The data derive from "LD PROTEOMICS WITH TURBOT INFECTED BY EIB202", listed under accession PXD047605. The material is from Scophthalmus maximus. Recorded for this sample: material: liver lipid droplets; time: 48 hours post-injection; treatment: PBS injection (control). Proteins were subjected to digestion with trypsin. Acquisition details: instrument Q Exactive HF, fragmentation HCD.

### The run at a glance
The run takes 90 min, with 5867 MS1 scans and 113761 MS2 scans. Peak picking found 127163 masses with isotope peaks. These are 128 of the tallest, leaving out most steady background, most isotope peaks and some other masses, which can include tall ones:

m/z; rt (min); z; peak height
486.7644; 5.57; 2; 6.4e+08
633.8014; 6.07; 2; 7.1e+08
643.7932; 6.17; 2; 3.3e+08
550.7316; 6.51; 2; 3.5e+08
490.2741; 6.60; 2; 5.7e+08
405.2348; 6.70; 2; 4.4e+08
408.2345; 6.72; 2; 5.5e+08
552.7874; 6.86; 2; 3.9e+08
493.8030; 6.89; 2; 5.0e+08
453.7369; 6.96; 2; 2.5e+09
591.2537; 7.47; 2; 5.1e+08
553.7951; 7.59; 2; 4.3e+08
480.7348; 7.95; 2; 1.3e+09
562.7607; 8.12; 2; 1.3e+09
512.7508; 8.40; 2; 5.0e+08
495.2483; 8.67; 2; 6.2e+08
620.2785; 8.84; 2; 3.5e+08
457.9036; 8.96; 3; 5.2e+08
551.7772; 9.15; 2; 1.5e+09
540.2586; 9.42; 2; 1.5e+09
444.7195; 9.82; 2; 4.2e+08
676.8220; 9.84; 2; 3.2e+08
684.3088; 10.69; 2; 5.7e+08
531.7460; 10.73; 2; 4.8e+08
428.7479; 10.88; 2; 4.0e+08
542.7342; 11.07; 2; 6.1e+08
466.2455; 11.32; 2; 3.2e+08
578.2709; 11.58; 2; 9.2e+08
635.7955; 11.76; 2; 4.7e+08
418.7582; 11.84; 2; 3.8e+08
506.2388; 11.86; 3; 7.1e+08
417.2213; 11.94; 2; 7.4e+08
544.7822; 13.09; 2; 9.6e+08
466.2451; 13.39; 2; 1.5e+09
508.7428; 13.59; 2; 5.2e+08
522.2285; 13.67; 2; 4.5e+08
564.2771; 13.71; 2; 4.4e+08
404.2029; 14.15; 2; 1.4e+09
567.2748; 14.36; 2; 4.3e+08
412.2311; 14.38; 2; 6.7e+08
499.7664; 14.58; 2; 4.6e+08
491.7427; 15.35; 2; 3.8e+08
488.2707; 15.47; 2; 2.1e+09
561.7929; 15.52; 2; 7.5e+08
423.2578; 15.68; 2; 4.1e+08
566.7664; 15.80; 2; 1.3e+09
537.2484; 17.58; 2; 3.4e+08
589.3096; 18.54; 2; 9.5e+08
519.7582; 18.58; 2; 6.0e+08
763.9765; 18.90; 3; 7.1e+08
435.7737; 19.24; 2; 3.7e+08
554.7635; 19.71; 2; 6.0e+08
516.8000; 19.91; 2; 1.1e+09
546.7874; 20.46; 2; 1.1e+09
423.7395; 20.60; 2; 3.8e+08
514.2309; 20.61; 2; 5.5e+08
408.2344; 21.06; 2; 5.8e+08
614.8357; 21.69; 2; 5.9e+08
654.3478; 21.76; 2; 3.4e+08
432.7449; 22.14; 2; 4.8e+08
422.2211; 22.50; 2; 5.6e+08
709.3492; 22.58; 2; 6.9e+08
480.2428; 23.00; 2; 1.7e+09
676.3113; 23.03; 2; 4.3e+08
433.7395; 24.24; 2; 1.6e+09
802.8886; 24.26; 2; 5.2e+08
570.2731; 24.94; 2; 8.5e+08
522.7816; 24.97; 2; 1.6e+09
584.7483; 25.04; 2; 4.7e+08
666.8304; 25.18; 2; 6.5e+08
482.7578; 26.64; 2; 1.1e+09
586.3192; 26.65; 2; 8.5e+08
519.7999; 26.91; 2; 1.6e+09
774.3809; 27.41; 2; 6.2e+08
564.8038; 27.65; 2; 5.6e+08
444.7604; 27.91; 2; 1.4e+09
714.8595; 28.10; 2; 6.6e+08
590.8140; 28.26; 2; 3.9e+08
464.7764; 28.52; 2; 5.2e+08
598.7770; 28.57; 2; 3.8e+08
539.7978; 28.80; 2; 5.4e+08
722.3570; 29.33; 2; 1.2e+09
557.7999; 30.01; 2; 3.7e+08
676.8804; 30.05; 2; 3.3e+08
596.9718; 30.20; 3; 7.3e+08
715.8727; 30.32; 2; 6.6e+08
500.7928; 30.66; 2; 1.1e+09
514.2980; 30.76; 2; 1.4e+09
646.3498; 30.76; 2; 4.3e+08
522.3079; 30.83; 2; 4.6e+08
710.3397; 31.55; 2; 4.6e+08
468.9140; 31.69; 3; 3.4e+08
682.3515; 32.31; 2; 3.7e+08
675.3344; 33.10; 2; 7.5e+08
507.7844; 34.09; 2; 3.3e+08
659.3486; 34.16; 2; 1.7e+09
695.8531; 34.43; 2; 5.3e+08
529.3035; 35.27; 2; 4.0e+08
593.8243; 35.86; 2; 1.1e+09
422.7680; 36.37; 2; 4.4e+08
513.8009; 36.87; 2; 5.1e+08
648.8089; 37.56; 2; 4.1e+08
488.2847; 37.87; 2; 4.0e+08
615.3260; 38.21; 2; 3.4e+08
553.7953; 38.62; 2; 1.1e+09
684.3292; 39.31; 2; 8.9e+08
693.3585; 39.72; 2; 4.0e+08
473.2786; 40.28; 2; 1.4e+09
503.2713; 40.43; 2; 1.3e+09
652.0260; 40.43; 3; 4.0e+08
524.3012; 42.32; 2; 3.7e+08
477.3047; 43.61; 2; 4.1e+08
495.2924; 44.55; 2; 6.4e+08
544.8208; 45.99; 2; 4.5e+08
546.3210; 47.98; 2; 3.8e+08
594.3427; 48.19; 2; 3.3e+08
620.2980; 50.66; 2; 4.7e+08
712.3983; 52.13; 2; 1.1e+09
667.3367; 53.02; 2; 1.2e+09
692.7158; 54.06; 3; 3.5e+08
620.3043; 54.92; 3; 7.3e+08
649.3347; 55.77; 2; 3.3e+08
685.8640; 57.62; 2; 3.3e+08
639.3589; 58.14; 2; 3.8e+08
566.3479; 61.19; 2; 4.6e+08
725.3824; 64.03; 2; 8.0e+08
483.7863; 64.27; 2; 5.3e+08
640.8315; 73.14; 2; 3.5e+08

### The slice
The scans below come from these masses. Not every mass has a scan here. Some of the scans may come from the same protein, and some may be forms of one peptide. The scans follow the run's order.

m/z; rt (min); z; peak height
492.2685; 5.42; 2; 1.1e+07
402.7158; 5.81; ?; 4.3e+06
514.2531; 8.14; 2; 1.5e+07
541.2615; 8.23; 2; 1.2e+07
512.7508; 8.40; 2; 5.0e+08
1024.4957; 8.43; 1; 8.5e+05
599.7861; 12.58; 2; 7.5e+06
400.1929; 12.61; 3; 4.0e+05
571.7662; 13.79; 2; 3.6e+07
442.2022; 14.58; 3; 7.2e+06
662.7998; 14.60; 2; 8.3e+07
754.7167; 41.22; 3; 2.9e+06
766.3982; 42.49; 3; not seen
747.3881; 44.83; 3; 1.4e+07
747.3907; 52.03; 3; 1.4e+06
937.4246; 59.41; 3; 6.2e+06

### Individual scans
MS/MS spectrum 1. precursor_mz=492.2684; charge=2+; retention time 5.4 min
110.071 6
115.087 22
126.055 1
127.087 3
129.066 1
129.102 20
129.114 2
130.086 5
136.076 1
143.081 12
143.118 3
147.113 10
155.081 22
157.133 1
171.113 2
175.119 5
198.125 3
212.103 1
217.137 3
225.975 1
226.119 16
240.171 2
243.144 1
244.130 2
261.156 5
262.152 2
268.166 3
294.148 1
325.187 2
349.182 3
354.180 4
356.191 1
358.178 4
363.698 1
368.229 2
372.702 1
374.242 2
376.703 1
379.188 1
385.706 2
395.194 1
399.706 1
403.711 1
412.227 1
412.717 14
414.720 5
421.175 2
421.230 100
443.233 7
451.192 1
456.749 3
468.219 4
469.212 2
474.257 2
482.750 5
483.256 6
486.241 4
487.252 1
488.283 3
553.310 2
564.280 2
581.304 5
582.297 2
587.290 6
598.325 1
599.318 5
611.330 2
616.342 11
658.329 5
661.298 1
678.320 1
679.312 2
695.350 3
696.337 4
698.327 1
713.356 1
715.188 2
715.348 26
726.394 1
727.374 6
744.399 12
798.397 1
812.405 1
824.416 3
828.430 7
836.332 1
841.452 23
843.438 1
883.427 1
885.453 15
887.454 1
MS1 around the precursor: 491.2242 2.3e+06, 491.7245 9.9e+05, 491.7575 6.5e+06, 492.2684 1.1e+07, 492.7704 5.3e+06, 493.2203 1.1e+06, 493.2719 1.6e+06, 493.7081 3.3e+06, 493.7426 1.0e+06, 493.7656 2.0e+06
Peak annotations: a2 = 115.087, y1-H2O = 129.102, y1-NH3 = 130.086, b2 = 143.081, y1 = 147.113, internal PQ-CO = 198.125, internal PQ = 226.119, y2-H2O = 243.144, y2-NH3 = 244.130, y2 = 261.156, internal PQQ = 354.180, internal QNL = 356.191, y6++ = 372.702, y3 = 374.242, y7-NH3++ = 412.717, y7++ = 421.230, y8++ = 456.749, internal PQQN = 468.219, y4 = 488.283, internal PQQNL = 581.304, y5-NH3 = 599.318, y5 = 616.342, internal PQQNLN = 695.350, y6-NH3 = 727.374, y6 = 744.399, y7 = 841.452
Interpretation: AAPQQNLNK
Match probability: 99%
Alternative assignments: none
Source protein: Keratin 93 (krt94, A0A6A4SY98) (or a close relative)

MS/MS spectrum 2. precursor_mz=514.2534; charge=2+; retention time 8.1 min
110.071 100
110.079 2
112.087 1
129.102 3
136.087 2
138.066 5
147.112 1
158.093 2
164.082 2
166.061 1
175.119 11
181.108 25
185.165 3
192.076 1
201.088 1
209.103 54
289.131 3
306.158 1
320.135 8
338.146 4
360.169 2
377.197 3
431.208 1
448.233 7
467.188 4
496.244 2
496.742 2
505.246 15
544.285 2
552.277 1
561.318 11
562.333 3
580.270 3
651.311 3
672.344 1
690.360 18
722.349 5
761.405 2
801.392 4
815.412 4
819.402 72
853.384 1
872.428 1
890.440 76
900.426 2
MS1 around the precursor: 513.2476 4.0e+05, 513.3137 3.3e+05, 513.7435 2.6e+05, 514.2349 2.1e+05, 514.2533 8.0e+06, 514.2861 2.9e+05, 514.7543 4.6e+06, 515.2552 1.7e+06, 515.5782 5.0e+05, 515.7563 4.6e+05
Peak annotations: H immonium = 110.071, R-NH3 immonium = 112.087, y1-NH3 = 158.093, y1 = 175.119, a2 = 181.108, internal AE = 201.088, b2 = 209.103, y2-NH3 = 289.131, y2 = 306.158, b3-H2O = 320.135, b3 = 338.146, y3-NH3 = 360.169, y3 = 377.197, y4-NH3 = 431.208, y4 = 448.233, b4 = 467.188, precursor-H2O++ = 505.246, a5 = 552.277, y5 = 561.318, b5 = 580.270, b6 = 651.311, y6-H2O = 672.344, y6 = 690.360, b7 = 722.349, y7-H2O = 801.392, y7 = 819.402, b8 = 853.384, y8-H2O = 872.428, y8 = 890.440
Interpretation: HAEELAAMR
Match probability: 99%
Alternative assignments: none
Source protein: Keratin 93 (krt94, A0A6A4SY98) (or a close relative)

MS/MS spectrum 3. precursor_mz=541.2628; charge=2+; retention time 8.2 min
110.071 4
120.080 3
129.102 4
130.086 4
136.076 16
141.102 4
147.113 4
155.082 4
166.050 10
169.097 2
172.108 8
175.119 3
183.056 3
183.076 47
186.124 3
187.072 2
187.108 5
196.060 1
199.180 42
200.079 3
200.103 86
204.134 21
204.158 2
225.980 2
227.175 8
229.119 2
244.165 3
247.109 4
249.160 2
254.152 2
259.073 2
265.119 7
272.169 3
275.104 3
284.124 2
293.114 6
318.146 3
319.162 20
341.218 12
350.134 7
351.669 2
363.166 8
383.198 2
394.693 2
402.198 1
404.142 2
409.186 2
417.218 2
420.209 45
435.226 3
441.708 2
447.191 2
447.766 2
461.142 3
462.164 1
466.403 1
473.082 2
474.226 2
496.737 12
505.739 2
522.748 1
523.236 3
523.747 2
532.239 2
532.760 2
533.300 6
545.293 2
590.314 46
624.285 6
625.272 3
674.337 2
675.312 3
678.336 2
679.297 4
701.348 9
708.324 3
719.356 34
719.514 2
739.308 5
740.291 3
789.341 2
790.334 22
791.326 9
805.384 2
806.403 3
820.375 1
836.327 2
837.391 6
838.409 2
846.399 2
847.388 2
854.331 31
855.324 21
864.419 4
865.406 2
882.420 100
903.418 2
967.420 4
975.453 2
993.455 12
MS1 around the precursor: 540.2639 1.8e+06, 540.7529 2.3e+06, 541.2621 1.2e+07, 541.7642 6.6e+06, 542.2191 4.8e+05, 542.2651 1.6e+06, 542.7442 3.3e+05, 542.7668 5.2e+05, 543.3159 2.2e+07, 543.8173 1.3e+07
Peak annotations: Y immonium = 136.076, a2 = 172.108, b2-NH3 = 183.076, y1-H2O = 186.124, internal EG = 187.072, y1-NH3 = 187.108, b2 = 200.103, y1 = 204.134, internal YE-CO = 265.119, internal YE-H2O = 275.104, internal YE = 293.114, y2 = 319.162, internal YEG = 350.134, y6-NH3++ = 351.669, b3 = 363.166, y3-H2O = 402.198, y3 = 420.209, y7++ = 441.708, y8-H2O++ = 496.737, y8++ = 505.739, y5 = 590.314, y6-H2O = 701.348, y6 = 719.356, y7 = 882.420, y8-NH3 = 993.455
Interpretation: AQYEGITDK[Carbamidomethyl]
Match probability: 40%
Alternative assignments: AQYEGITD[Carbamidomethyl]K - 35%
Source protein: Keratin 93 (krt94, A0A6A4SY98) (or a close relative), if the peptide is right

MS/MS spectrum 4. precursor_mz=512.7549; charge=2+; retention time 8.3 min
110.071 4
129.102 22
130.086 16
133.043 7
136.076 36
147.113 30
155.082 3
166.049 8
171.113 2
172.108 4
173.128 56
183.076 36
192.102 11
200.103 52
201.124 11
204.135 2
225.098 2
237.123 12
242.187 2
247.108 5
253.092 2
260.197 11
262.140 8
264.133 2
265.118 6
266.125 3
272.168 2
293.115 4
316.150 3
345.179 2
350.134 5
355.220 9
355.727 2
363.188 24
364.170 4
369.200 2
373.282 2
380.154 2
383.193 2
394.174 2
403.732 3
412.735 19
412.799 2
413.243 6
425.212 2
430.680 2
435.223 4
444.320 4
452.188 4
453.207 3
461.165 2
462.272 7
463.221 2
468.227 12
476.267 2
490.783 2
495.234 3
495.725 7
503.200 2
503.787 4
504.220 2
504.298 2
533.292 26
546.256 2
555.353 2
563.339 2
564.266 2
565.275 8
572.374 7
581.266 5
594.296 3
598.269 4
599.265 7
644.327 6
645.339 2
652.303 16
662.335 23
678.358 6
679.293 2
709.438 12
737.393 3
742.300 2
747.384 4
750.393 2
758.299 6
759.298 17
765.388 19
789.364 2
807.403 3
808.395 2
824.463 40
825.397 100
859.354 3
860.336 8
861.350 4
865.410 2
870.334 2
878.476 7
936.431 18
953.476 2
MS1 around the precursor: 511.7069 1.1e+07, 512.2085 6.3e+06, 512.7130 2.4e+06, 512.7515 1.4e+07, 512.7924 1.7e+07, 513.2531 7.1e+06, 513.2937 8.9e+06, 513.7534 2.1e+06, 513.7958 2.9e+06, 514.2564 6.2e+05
Peak annotations: y1-H2O = 129.102, y1-NH3 = 130.086, Y immonium = 136.076, y1 = 147.113, internal GI = 171.113, a2 = 172.108, b2-NH3 = 183.076, b2 = 200.103, y2 = 262.140, internal YE-CO = 265.118, internal YE = 293.115, y3-H2O = 345.179, internal YEG = 350.134, y3 = 363.188, internal YEGI = 463.221, y8-H2O++ = 468.227, y4 = 476.267, y5 = 533.292, y6-H2O = 644.327, y6 = 662.335, y7 = 825.397, y8-NH3 = 936.431
Interpretation: AQYEGITDK
Match probability: 90%
Alternative assignments: none
Source protein: Keratin 93 (krt94, A0A6A4SY98) (or a close relative)
Probable co-eluting peptide: TVDHQALLK, charge 2, m/z 512.79; its peaks: b2 = 201.124, y2 = 260.197, b3 = 316.150, y3 = 373.282, y4 = 444.320, b4 = 453.207, y5 = 572.374, b5 = 581.266, b6 = 652.303, y6 = 709.438, b7 = 765.388, y7 = 824.463, b8 = 878.476

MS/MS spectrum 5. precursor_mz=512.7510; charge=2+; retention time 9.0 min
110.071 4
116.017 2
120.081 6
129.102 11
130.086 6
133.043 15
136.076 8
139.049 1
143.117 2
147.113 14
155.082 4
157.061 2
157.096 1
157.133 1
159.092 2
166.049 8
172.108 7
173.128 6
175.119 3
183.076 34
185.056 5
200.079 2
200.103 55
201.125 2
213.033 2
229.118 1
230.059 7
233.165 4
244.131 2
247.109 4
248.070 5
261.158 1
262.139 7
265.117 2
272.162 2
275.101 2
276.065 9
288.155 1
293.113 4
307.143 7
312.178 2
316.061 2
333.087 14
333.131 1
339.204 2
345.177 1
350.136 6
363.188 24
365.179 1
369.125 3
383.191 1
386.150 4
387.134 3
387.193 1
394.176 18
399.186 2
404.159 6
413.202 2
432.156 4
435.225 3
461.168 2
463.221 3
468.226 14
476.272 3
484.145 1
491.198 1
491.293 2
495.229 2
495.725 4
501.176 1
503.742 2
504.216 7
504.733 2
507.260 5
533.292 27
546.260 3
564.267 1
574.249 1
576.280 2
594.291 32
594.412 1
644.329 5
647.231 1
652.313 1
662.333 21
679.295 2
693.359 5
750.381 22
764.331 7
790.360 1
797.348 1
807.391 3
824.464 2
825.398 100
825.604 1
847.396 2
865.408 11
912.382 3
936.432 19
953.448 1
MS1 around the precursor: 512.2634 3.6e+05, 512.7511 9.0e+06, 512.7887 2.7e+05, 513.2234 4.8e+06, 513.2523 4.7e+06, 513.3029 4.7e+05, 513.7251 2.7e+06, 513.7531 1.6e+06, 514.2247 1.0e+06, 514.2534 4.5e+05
The same precursor as scan 4. Recurring here: that scan's b2, y1, y2, y3, y4, y5, y6 and y7.
Peak annotations: y1-H2O = 129.102, y1-NH3 = 130.086, Y immonium = 136.076, y1 = 147.113, a2 = 172.108, b2-NH3 = 183.076, b2 = 200.103, y2-H2O = 244.131, y2 = 262.139, internal YE-CO = 265.117, internal GIT = 272.162, internal YE-H2O = 275.101, internal YE = 293.113, y3-H2O = 345.177, internal YEG = 350.136, y3 = 363.188, y7++ = 413.202, internal YEGI = 463.221, y8-H2O++ = 468.226, y4 = 476.272, precursor-H2O++ = 503.742, y5 = 533.292, y6-H2O = 644.329, y6 = 662.333, y7-H2O = 807.391, y7 = 825.398, y8-NH3 = 936.432, y8 = 953.448
Interpretation: AQYEGITDK
Match probability: 99%
Alternative assignments: none
Source protein: Keratin 93 (krt94, A0A6A4SY98) (or a close relative)
Probable co-eluting peptide: C[Carbamidomethyl]DGVSISC[Carbamidomethyl]K, charge 2, m/z 513.22; its peaks: b2 = 276.065, y2 = 307.143, b3 = 333.087, y3 = 394.176, b4 = 432.156, y4 = 507.260, y5 = 594.291, y6 = 693.359, y7 = 750.381, y8 = 865.408

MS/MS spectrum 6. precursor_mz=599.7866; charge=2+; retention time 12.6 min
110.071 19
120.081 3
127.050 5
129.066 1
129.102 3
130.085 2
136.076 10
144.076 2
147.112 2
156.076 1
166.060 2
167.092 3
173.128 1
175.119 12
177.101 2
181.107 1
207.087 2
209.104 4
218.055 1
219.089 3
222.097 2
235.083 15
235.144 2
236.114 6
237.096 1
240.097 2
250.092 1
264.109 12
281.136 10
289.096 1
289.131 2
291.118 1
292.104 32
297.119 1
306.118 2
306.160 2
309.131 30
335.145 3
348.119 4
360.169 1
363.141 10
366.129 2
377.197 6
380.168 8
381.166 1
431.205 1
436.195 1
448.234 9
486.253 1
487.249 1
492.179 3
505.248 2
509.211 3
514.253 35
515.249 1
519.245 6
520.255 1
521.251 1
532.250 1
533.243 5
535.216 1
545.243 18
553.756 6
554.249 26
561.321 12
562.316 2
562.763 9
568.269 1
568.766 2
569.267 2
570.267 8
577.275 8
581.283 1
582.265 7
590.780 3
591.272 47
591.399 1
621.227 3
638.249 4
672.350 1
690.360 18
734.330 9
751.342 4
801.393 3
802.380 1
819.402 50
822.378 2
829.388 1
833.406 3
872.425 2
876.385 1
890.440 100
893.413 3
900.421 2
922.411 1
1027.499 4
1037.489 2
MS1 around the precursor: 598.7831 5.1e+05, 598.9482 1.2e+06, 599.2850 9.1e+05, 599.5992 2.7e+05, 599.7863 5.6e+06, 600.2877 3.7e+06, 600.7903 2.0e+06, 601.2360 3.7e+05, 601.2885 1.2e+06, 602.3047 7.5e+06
Compared with scan 2, the neutral mass is about 171.07 Da heavier. Shared peaks include scan 2's y1, y2, y3, y4, y5, y6, y7 and y8. Moved by the same mass: that scan's b2 to 380.168 (b3 here), b3 to 509.211 (b4 here), b4 to 638.249 (b5 here), b5 to 751.342 (b6 here), b6 to 822.378 (b7 here).
Peak annotations: H immonium = 110.071, a1 = 144.076, y1 = 175.119, internal HA-CO = 181.107, internal HA = 209.104, a2 = 281.136, y2-NH3 = 289.131, b2-H2O = 291.118, b2-NH3 = 292.104, y2 = 306.160, b2 = 309.131, y3-NH3 = 360.169, b3-NH3 = 363.141, y3 = 377.197, b3 = 380.168, y4-NH3 = 431.205, y4 = 448.234, b4-NH3 = 492.179, y9-H2O++ = 505.248, b4 = 509.211, y9++ = 514.253, y5 = 561.321, precursor-H2O++ = 590.780, precursor-NH3++ = 591.272, b5-NH3 = 621.227, b5 = 638.249, y6-H2O = 672.350, y6 = 690.360, b6 = 751.342, y7-H2O = 801.393, y7-NH3 = 802.380, y7 = 819.402, b7 = 822.378, y8-H2O = 872.425, b8-NH3 = 876.385, y8 = 890.440, b8 = 893.413, y9 = 1027.499
Interpretation: [Carbamidomethyl]-NHAEELAAMR
Match probability: 85%
Alternative assignments: none
Source protein: Keratin 93 (krt94, A0A6A4SY98) (or a close relative)

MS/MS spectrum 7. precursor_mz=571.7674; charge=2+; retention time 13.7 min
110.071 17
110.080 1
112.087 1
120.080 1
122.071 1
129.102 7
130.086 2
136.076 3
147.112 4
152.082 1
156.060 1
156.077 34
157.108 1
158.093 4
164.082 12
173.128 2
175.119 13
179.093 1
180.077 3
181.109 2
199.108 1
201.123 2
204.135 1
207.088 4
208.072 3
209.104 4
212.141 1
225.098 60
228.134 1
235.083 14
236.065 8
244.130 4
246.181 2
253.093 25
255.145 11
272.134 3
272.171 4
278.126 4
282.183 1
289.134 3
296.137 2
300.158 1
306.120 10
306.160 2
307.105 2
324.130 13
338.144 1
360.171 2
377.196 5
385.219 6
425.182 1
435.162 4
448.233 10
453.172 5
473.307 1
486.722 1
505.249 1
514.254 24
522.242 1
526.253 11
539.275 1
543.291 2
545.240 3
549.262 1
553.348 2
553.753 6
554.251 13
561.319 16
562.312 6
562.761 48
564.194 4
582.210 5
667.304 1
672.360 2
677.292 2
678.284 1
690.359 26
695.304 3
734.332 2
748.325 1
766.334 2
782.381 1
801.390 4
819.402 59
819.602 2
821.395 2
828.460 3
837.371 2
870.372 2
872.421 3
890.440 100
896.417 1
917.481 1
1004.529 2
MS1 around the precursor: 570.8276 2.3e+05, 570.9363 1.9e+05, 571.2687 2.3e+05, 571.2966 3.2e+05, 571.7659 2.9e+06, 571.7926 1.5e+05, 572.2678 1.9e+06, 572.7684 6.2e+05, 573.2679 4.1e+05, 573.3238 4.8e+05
Compared with scan 6, the neutral mass is about 56.04 Da lighter. Shared peaks include that scan's y2, y3, y4, y5, y6, y7, y8 and y9++. Moved by the same mass: that scan's b2 to 253.093, b3 to 324.130, b4 to 453.172, b5 to 582.210, b6 to 695.304.
Peak annotations: H immonium = 110.071, R-NH3 immonium = 112.087, y1-H2O = 157.108, y1-NH3 = 158.093, y1 = 175.119, internal HA-CO = 181.109, internal HA = 209.104, a2 = 225.098, b2-H2O = 235.083, b2-NH3 = 236.065, b2 = 253.093, y2-NH3 = 289.134, a3 = 296.137, b3-H2O = 306.120, y2 = 306.160, b3-NH3 = 307.105, b3 = 324.130, internal HAE = 338.144, y3-NH3 = 360.171, y3 = 377.196, b4-H2O = 435.162, y4 = 448.233, b4 = 453.172, y9-H2O++ = 505.249, y9++ = 514.254, y5 = 561.319, precursor-H2O++ = 562.761, b5 = 582.210, a6 = 667.304, b6-H2O = 677.292, y6 = 690.359, b6 = 695.304, b7-H2O = 748.325, b7 = 766.334, y7-H2O = 801.390, y7 = 819.402, b8 = 837.371, y8-H2O = 872.421, y8 = 890.440
Interpretation: N[Deamidated]HAEELAAMR
Match probability: 99%
Alternative assignments: none
Source protein: Keratin 93 (krt94, A0A6A4SY98) (or a close relative)

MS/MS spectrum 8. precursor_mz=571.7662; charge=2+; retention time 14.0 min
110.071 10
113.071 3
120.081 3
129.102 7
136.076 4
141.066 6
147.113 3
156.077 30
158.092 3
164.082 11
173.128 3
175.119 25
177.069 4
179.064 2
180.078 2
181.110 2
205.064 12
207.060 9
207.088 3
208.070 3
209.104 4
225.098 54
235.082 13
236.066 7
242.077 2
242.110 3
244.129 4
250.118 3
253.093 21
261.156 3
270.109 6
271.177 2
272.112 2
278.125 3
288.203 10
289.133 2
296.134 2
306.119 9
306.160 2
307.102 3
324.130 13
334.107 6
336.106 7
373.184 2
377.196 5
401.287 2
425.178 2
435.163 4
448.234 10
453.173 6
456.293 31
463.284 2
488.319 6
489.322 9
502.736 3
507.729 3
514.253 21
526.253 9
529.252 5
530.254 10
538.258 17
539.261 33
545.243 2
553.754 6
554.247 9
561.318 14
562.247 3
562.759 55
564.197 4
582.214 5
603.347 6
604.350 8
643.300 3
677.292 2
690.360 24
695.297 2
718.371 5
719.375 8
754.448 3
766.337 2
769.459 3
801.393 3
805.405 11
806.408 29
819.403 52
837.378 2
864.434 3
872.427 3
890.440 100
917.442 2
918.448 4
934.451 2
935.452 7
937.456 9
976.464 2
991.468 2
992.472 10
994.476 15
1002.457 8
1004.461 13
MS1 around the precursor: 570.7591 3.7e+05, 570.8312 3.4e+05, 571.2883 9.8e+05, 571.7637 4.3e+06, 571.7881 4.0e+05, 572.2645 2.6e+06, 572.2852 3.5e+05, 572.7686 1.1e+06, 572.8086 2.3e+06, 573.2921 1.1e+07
Same precursor as scan 7 and at about the same time. The peaks in common include that scan's y2, y3, y4, y5, y6, y7, y8 and y9++.
Peak annotations: H immonium = 110.071, y1-NH3 = 158.092, y1 = 175.119, internal HA = 209.104, a2 = 225.098, b2-H2O = 235.082, b2-NH3 = 236.066, b2 = 253.093, y2-NH3 = 289.133, a3 = 296.134, b3-H2O = 306.119, y2 = 306.160, b3-NH3 = 307.102, b3 = 324.130, y3 = 377.196, a4 = 425.178, b4-H2O = 435.163, y4 = 448.234, b4 = 453.173, y9++ = 514.253, y5 = 561.318, precursor-H2O++ = 562.759, b5 = 582.214, b6-H2O = 677.292, y6 = 690.360, b6 = 695.297, b7 = 766.337, y7-H2O = 801.393, y7 = 819.403, b8 = 837.378, y8-H2O = 872.427, y8 = 890.440
Interpretation: N[Deamidated]HAEELAAMR
Match probability: 99%
Alternative assignments: none
Source protein: Keratin 93 (krt94, A0A6A4SY98) (or a close relative)

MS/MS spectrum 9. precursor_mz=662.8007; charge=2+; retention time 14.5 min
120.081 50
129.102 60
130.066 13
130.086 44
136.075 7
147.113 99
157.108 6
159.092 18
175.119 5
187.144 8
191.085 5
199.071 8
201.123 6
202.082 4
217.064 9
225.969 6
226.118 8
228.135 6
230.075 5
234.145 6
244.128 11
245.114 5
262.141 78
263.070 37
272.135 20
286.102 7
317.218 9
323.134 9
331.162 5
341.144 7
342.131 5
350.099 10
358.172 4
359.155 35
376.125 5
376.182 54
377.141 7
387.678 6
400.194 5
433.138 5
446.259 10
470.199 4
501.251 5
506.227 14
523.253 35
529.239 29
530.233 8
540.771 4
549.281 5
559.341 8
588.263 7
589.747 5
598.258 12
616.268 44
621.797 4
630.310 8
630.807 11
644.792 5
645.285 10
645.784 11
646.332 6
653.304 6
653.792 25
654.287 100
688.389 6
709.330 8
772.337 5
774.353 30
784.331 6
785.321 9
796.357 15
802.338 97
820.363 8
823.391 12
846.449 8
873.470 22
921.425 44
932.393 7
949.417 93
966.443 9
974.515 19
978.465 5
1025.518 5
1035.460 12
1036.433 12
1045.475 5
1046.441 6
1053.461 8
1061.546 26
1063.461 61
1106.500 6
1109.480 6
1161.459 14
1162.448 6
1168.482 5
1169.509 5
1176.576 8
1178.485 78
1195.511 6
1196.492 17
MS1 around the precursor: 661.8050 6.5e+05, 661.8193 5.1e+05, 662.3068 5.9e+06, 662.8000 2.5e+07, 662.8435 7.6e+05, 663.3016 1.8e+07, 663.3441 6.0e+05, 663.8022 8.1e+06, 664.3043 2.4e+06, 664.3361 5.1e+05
Peak annotations: F immonium = 120.081, y1-H2O = 129.102, y1-NH3 = 130.086, y1 = 147.113, W immonium = 159.092, internal ND-CO = 202.082, internal ND = 230.075, y2-H2O = 244.128, y2-NH3 = 245.114, y2 = 262.141, b2 = 272.135, y3-H2O = 358.172, y3-NH3 = 359.155, y3 = 376.182, b3 = 400.194, y4-NH3 = 506.227, y4 = 523.253, b4 = 529.239, b9++ = 589.747, b5-H2O = 598.258, b5 = 616.268, precursor-H2O++ = 653.792, precursor-NH3++ = 654.287, y5 = 709.330, b6-H2O = 784.331, b6-NH3 = 785.321, y6 = 796.357, a7 = 921.425, b7-NH3 = 932.393, b7 = 949.417, y8-H2O = 1035.460, y8-NH3 = 1036.433, b8-NH3 = 1046.441, y8 = 1053.461, b8 = 1063.461, b9-NH3 = 1161.459, y9 = 1168.482, b9 = 1178.485
Interpretation: RDQESWFNDK
Match probability: 99%
Alternative assignments: none
Source protein: Keratin 93 (krt94, A0A6A4SY98) (or a close relative)
Probable co-eluting peptide: M[Oxidation]DSTANEIEAVK, charge 2, m/z 662.31; its peaks: b2 = 263.070, y3 = 317.218, b3 = 350.099, y4 = 446.259, y5 = 559.341, y6 = 688.389, y8 = 873.470, y9 = 974.515, y10 = 1061.546, y11 = 1176.576

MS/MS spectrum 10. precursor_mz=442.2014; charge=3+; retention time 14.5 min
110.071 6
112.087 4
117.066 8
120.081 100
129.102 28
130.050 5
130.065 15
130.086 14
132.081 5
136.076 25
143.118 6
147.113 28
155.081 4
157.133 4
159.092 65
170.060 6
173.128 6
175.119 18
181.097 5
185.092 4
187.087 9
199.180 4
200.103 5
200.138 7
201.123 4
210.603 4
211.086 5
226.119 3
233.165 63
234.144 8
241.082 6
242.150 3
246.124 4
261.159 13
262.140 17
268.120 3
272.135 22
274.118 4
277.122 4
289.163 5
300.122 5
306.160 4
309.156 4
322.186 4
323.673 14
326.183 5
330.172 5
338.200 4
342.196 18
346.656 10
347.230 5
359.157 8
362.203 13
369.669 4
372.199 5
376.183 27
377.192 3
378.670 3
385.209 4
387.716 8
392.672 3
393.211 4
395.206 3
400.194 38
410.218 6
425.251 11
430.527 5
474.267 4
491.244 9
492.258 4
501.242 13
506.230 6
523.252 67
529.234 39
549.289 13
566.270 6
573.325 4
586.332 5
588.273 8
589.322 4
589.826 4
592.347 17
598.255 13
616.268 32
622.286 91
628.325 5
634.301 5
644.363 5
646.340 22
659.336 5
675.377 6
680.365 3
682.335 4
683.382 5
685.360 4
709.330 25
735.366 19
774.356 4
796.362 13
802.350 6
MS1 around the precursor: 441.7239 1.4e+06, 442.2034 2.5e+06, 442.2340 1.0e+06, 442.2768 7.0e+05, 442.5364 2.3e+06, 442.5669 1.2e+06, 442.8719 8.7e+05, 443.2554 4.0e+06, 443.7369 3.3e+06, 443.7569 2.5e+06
Same neutral mass as scan 9, at another charge and at about the same time. Shared peaks include that scan's b4, b5, y1, y2, y3, y4, y5 and y6.
Peak annotations: R-NH3 immonium = 112.087, F immonium = 120.081, y1-H2O = 129.102, y1-NH3 = 130.086, y1 = 147.113, W immonium = 159.092, internal SW-CO = 246.124, y2 = 262.140, b2 = 272.135, internal SW = 274.118, b5-NH3++ = 300.122, y5-NH3++ = 346.656, y3-NH3 = 359.157, a3 = 372.199, y3 = 376.183, b6-H2O++ = 392.672, b3 = 400.194, a4 = 501.242, y4 = 523.252, b4 = 529.234, a5 = 588.273, b5-H2O = 598.255, b5 = 616.268, y5 = 709.330, a6 = 774.356, y6 = 796.362, b6 = 802.350
Interpretation: RDQESWFNDK
Match probability: 99%
Alternative assignments: none
Source protein: Keratin 93 (krt94, A0A6A4SY98) (or a close relative)
Probable co-eluting peptide: FIMESGAK, charge 2, m/z 441.72; its peaks: b2 = 261.159, y4 = 362.203, y5 = 491.244, y6 = 622.286, y7 = 735.366

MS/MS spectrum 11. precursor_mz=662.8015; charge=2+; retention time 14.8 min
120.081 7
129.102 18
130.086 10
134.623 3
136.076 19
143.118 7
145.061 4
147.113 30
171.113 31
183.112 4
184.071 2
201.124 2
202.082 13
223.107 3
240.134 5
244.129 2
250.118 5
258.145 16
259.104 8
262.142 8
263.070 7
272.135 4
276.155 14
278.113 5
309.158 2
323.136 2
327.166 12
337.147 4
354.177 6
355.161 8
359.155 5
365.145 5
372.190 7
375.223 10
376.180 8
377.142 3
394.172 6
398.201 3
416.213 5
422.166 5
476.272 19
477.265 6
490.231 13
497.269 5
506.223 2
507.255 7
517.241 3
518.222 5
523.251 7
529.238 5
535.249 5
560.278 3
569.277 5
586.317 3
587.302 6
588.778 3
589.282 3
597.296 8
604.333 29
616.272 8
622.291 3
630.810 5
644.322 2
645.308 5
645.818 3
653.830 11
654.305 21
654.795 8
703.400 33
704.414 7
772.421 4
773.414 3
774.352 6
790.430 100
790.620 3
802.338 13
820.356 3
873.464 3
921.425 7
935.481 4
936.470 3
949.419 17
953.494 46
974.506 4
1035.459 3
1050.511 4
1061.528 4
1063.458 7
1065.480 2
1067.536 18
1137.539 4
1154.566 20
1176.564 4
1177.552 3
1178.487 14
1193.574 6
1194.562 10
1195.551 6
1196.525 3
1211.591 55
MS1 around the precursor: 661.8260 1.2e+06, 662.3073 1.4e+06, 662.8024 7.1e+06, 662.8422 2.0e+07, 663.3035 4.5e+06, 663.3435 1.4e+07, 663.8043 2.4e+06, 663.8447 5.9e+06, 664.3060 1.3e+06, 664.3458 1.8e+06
Same precursor as scan 9 and at about the same time. The peaks in common include scan 9's b5, b7, b8, b9, y1, y2, y3 and y4.
Peak annotations: F immonium = 120.081, y1-H2O = 129.102, y1-NH3 = 130.086, y1 = 147.113, y2-H2O = 244.129, y2 = 262.142, b2 = 272.135, y3-NH3 = 359.155, y3 = 376.180, y4-NH3 = 506.223, y8-H2O++ = 518.222, y4 = 523.251, b4 = 529.238, b5 = 616.272, a6 = 774.352, b6 = 802.338, a7 = 921.425, b7 = 949.419, y8-H2O = 1035.459, b8 = 1063.458, b9 = 1178.487
Interpretation: RDQESWFNDK
Match probability: 99%
Alternative assignments: none
Source protein: Keratin 93 (krt94, A0A6A4SY98) (or a close relative)
Probable co-eluting peptide: IGSNYSVQTVEK, charge 2, m/z 662.84; its peaks: b2 = 171.113, b3 = 258.145, y2 = 276.155, b4 = 372.190, y3 = 375.223, y4 = 476.272, b5 = 535.249, y5 = 604.333, y6 = 703.400, y7 = 790.430, y8 = 953.494, y9 = 1067.536, y10 = 1154.566, y11 = 1211.591

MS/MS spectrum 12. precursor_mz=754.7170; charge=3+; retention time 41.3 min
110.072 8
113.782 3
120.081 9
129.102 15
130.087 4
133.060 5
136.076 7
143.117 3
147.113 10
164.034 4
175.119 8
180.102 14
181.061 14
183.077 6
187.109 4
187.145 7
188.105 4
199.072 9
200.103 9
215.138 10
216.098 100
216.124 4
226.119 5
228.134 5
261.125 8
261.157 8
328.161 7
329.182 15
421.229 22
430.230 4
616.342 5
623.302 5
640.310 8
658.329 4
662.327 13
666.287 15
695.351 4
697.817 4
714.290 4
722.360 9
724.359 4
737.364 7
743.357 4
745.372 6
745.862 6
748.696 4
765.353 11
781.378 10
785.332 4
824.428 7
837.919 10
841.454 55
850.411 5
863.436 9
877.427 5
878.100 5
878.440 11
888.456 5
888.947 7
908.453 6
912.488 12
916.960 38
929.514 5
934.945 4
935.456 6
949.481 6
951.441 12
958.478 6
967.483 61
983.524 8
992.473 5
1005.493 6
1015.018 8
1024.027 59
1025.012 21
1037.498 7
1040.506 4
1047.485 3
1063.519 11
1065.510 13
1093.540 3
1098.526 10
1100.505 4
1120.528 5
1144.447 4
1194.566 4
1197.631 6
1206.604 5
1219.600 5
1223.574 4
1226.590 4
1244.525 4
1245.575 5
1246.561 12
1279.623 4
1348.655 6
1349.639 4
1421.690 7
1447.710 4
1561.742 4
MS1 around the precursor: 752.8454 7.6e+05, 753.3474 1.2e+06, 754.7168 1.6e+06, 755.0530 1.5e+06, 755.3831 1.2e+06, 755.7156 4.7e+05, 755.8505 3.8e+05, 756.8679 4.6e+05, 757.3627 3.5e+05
Against scan 1, the neutral mass is about 1278.61 Da heavier. The peaks in common include that scan's y1, y2, y5, y7 and y7++. Shifted by that mass: that scan's b2 to 1421.690 (b14 here).
Peak annotations: y1-H2O = 129.102, y1-NH3 = 130.087, y1 = 147.113, internal LT-CO = 187.145, a2 = 188.105, b2-NH3 = 199.072, internal LT = 215.138, b2 = 216.098, internal PQ = 226.119, internal IN = 228.134, y2 = 261.157, b3 = 329.182, y7++ = 421.229, b4 = 430.230, y5 = 616.342, internal PQQNLN = 695.351, y13++ = 724.359, y14++ = 781.378, y7-NH3 = 824.428, y15++ = 837.919, y7 = 841.454, y16++ = 888.456, y17-NH3++ = 908.453, y8 = 912.488, y17++ = 916.960, y18-H2O++ = 958.478, y18++ = 967.483, y9 = 983.524, y19-H2O++ = 1015.018, y19++ = 1024.027, y10 = 1120.528, y11 = 1219.600, b12 = 1279.623, y12 = 1348.655, b14 = 1421.690, y13 = 1447.710, y14 = 1561.742
Interpretation: SQLTGTINVEVDAAPQQNLNK plus a sodium ion in place of a proton (+21.982 Da), site not determined
Match probability: 90%
Alternative assignments: none
Source protein: Keratin 93 (krt94, A0A6A4SY98) (or a close relative)

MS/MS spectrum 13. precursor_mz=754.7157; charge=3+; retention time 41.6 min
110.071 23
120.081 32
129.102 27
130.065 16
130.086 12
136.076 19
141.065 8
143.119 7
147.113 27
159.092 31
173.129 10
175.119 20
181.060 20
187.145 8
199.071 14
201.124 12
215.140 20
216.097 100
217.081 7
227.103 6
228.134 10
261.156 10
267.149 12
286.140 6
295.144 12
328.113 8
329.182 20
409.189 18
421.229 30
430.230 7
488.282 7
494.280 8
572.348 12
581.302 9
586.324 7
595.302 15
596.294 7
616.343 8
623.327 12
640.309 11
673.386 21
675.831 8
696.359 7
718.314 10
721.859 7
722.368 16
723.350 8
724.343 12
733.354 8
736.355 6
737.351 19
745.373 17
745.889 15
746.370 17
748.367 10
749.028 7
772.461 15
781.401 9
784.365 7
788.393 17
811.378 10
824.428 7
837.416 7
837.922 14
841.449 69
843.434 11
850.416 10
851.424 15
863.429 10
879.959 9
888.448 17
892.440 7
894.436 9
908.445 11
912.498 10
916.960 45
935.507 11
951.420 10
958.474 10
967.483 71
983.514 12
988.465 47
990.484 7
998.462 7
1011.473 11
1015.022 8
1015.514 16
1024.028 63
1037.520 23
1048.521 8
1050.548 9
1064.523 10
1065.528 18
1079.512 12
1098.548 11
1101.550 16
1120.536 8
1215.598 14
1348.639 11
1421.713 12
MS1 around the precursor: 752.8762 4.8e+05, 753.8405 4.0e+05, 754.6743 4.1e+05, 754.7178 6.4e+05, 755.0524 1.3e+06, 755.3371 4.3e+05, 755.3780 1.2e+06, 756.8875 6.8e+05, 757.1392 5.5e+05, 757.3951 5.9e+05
The same precursor as scan 12 and at about the same time. A modification may sit on another residue here, which would move the fragments between the two sites. The peaks in common include that scan's y8, y9, y12, y15++, y16++, y17++, y18++ and y19++.
Peak annotations: y1-H2O = 129.102, y1-NH3 = 130.086, y1 = 147.113, internal LT-CO = 187.145, b2-NH3 = 199.071, internal LT = 215.140, b2 = 216.097, internal IN = 228.134, y2 = 261.156, internal VDA = 286.140, b3 = 329.182, y7++ = 421.229, b4 = 430.230, y4 = 488.282, internal PQQNL = 581.302, y5 = 616.343, y7-NH3 = 824.428, y15++ = 837.922, y7 = 841.449, y16++ = 888.448, y17-NH3++ = 908.445, y8 = 912.498, y17++ = 916.960, y18-H2O++ = 958.474, y18++ = 967.483, y9 = 983.514, y19-H2O++ = 1015.022, y19-NH3++ = 1015.514, y19++ = 1024.028, a10 = 1037.520, b10 = 1065.528, y10 = 1098.548, y12 = 1348.639
Interpretation: SQLTGTINVEVDAAPQQNLNK, carrying a sodium ion in place of a proton (+21.982 Da) at an undetermined site
Match probability: 90%
Alternative assignments: none
Source protein: Keratin 93 (krt94, A0A6A4SY98) (or a close relative)

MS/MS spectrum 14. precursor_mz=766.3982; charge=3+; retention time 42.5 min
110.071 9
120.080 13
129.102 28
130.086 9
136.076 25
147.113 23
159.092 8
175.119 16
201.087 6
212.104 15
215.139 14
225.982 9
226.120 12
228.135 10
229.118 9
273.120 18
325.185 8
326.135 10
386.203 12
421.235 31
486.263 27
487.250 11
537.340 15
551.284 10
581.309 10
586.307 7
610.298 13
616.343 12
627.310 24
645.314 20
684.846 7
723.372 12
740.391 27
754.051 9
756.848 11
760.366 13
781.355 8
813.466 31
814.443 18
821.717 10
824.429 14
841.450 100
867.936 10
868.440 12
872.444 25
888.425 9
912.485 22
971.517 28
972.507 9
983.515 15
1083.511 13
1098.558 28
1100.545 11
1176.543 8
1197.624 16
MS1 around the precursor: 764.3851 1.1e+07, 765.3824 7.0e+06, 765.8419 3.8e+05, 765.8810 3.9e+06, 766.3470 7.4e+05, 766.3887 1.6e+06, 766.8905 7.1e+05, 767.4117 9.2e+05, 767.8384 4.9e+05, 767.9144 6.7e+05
Against scan 12, this peptide measures about 35.04 Da heavier. The peaks in common include that scan's y1, y5, y7, y7++, y8 and y9.
Peak annotations: y1-H2O = 129.102, y1-NH3 = 130.086, y1 = 147.113, internal LT = 215.139, internal PQ = 226.120, internal IN = 228.135, internal VE = 229.118, b2 = 273.120, b3 = 386.203, y7++ = 421.235, b4 = 487.250, y5 = 616.343, b6-H2O = 627.310, b6 = 645.314, b7-H2O = 740.391, y7-NH3 = 824.429, y7 = 841.450, y16-H2O++ = 868.440, b8 = 872.444, y8 = 912.485, b9 = 971.517, y9 = 983.515, b10-NH3 = 1083.511, y10 = 1098.558, b10 = 1100.545, y11 = 1197.624
Interpretation: [Carbamidomethyl]-SQLTGTINVEVDAAPQQNLNK
Match probability: 65%
Alternative assignments: none
Source protein: Keratin 93 (krt94, A0A6A4SY98) (or a close relative), if the peptide is right

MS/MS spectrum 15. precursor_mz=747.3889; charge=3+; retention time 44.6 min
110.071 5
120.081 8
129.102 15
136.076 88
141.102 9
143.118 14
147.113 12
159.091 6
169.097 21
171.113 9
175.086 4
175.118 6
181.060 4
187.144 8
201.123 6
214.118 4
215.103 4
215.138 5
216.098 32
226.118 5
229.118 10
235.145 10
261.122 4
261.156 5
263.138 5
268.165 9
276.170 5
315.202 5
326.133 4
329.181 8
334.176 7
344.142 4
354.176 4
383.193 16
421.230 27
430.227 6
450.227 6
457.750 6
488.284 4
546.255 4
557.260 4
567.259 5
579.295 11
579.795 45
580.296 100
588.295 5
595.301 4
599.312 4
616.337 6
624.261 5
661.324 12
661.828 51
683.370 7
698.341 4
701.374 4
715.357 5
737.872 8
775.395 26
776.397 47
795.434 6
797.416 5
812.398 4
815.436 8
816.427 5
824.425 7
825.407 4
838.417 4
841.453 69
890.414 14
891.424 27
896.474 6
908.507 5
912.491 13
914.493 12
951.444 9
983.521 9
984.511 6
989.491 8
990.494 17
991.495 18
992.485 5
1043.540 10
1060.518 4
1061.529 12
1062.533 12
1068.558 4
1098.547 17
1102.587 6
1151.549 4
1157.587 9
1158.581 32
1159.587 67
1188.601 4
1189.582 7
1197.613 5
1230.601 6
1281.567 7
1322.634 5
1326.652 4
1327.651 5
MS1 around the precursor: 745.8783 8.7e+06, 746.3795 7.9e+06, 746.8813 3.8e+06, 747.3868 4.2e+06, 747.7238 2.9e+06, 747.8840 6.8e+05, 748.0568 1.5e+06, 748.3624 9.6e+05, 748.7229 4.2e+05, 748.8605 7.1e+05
Compared with scan 13, the neutral mass is about 21.98 Da lighter. Recurring here: scan 13's y2, y4, y5, y7, y7++, y8, y9 and y10. Moved by the same mass: scan 13's b10 to 1043.540, y12 to 1326.652.
Peak annotations: y1-H2O = 129.102, y1 = 147.113, b2 = 216.098, y2 = 261.156, internal EVD-H2O = 326.133, b3 = 329.181, internal EVD = 344.142, internal PQQ = 354.176, y7++ = 421.230, b4 = 430.227, y4 = 488.284, b6 = 588.295, y11++ = 599.312, y5 = 616.337, b7-H2O = 683.370, b7 = 701.374, b8-H2O = 797.416, b8 = 815.436, y7-NH3 = 824.425, y7 = 841.453, b9-H2O = 896.474, y8 = 912.491, b9 = 914.493, y9 = 983.521, b10 = 1043.540, y20-NH3++ = 1068.558, y10 = 1098.547, y11 = 1197.613, y12 = 1326.652, y12 13C = 1327.651
Interpretation: SQLTGTINVEVDAAPQQNLNK
Match probability: 99%
Alternative assignments: none
Source protein: Keratin 93 (krt94, A0A6A4SY98) (or a close relative)

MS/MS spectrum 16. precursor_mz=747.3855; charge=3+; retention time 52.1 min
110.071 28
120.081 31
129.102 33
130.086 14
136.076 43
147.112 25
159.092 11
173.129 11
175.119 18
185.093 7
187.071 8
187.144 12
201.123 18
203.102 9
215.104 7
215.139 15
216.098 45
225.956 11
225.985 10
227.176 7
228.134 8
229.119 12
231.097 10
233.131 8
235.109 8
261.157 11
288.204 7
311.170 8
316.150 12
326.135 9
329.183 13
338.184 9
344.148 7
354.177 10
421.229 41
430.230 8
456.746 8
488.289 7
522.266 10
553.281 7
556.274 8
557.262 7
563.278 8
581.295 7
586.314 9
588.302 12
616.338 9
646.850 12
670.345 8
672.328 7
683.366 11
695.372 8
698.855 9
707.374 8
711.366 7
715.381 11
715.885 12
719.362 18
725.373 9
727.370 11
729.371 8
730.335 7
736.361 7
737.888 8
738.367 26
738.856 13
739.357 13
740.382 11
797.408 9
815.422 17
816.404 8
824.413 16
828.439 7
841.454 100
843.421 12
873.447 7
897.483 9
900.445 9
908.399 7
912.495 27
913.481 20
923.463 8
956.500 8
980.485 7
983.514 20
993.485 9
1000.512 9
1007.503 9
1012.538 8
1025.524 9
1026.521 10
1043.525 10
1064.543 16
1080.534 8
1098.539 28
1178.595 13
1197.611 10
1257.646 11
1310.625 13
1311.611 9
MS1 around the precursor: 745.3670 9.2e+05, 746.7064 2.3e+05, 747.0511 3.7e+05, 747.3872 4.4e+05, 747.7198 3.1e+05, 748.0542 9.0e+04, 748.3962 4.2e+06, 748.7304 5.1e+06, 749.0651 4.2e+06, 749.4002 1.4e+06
The same precursor as scan 15, but 8 min later. The peaks in common include that scan's y4, y5, y7, y7++, y8, y9, y10 and y11.
Peak annotations: y1-H2O = 129.102, y1-NH3 = 130.086, y1 = 147.112, b2 = 216.098, y2 = 261.157, b3-H2O = 311.170, internal EVD-H2O = 326.135, b3 = 329.183, internal EVD = 344.148, internal PQQ = 354.177, y7++ = 421.229, b4 = 430.230, y8++ = 456.746, y4 = 488.289, b6 = 588.302, y5 = 616.338, b7-H2O = 683.366, y6-NH3 = 727.370, b8-H2O = 797.408, b8 = 815.422, y7-NH3 = 824.413, y7 = 841.454, b9-NH3 = 897.483, y8 = 912.495, y18++ = 956.500, y9 = 983.514, b10-H2O = 1025.524, b10-NH3 = 1026.521, b10 = 1043.525, y10-H2O = 1080.534, y10 = 1098.539, y11 = 1197.611, b12 = 1257.646
Interpretation: SQLTGTINVEVDAAPQQNLNK
Match probability: 99%
Alternative assignments: none
Source protein: Keratin 93 (krt94, A0A6A4SY98) (or a close relative)

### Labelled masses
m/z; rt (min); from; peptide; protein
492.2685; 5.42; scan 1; AAPQQNLNK; krt94 (or a close relative)
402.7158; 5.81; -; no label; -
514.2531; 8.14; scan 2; HAEELAAMR; krt94 (or a close relative)
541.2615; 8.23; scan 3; AQYEGITDK[Carbamidomethyl] (only a guess); krt94 (or a close relative), if the peptide is right
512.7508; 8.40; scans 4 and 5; AQYEGITDK; krt94 (or a close relative)
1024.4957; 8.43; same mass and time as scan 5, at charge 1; AQYEGITDK; krt94 (or a close relative)
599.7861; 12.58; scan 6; [Carbamidomethyl]-NHAEELAAMR; krt94 (or a close relative)
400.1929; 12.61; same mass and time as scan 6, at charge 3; [Carbamidomethyl]-NHAEELAAMR; krt94 (or a close relative)
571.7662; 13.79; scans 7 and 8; N[Deamidated]HAEELAAMR; krt94 (or a close relative)
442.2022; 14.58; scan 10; RDQESWFNDK; krt94 (or a close relative)
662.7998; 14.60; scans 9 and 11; RDQESWFNDK; krt94 (or a close relative)
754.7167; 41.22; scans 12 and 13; SQLTGTINVEVDAAPQQNLNK with a sodium ion in place of a proton (+21.982 Da); the site is not settled; krt94 (or a close relative)
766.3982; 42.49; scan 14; [Carbamidomethyl]-SQLTGTINVEVDAAPQQNLNK (uncertain); krt94 (or a close relative), if the peptide is right
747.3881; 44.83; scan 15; SQLTGTINVEVDAAPQQNLNK; krt94 (or a close relative)
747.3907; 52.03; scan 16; SQLTGTINVEVDAAPQQNLNK; krt94 (or a close relative)
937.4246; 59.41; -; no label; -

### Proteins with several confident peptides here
- Scans 1, 2, 4, 5, 6, 7, 8, 9, 10, 11, 12, 13, 15 and 16: 6 peptides of Keratin 93 (krt94, A0A6A4SY98). These scans cover residues 217-247, 254-262 and 265-274 of its 410 residues. Scans 3 and 14 may belong here too.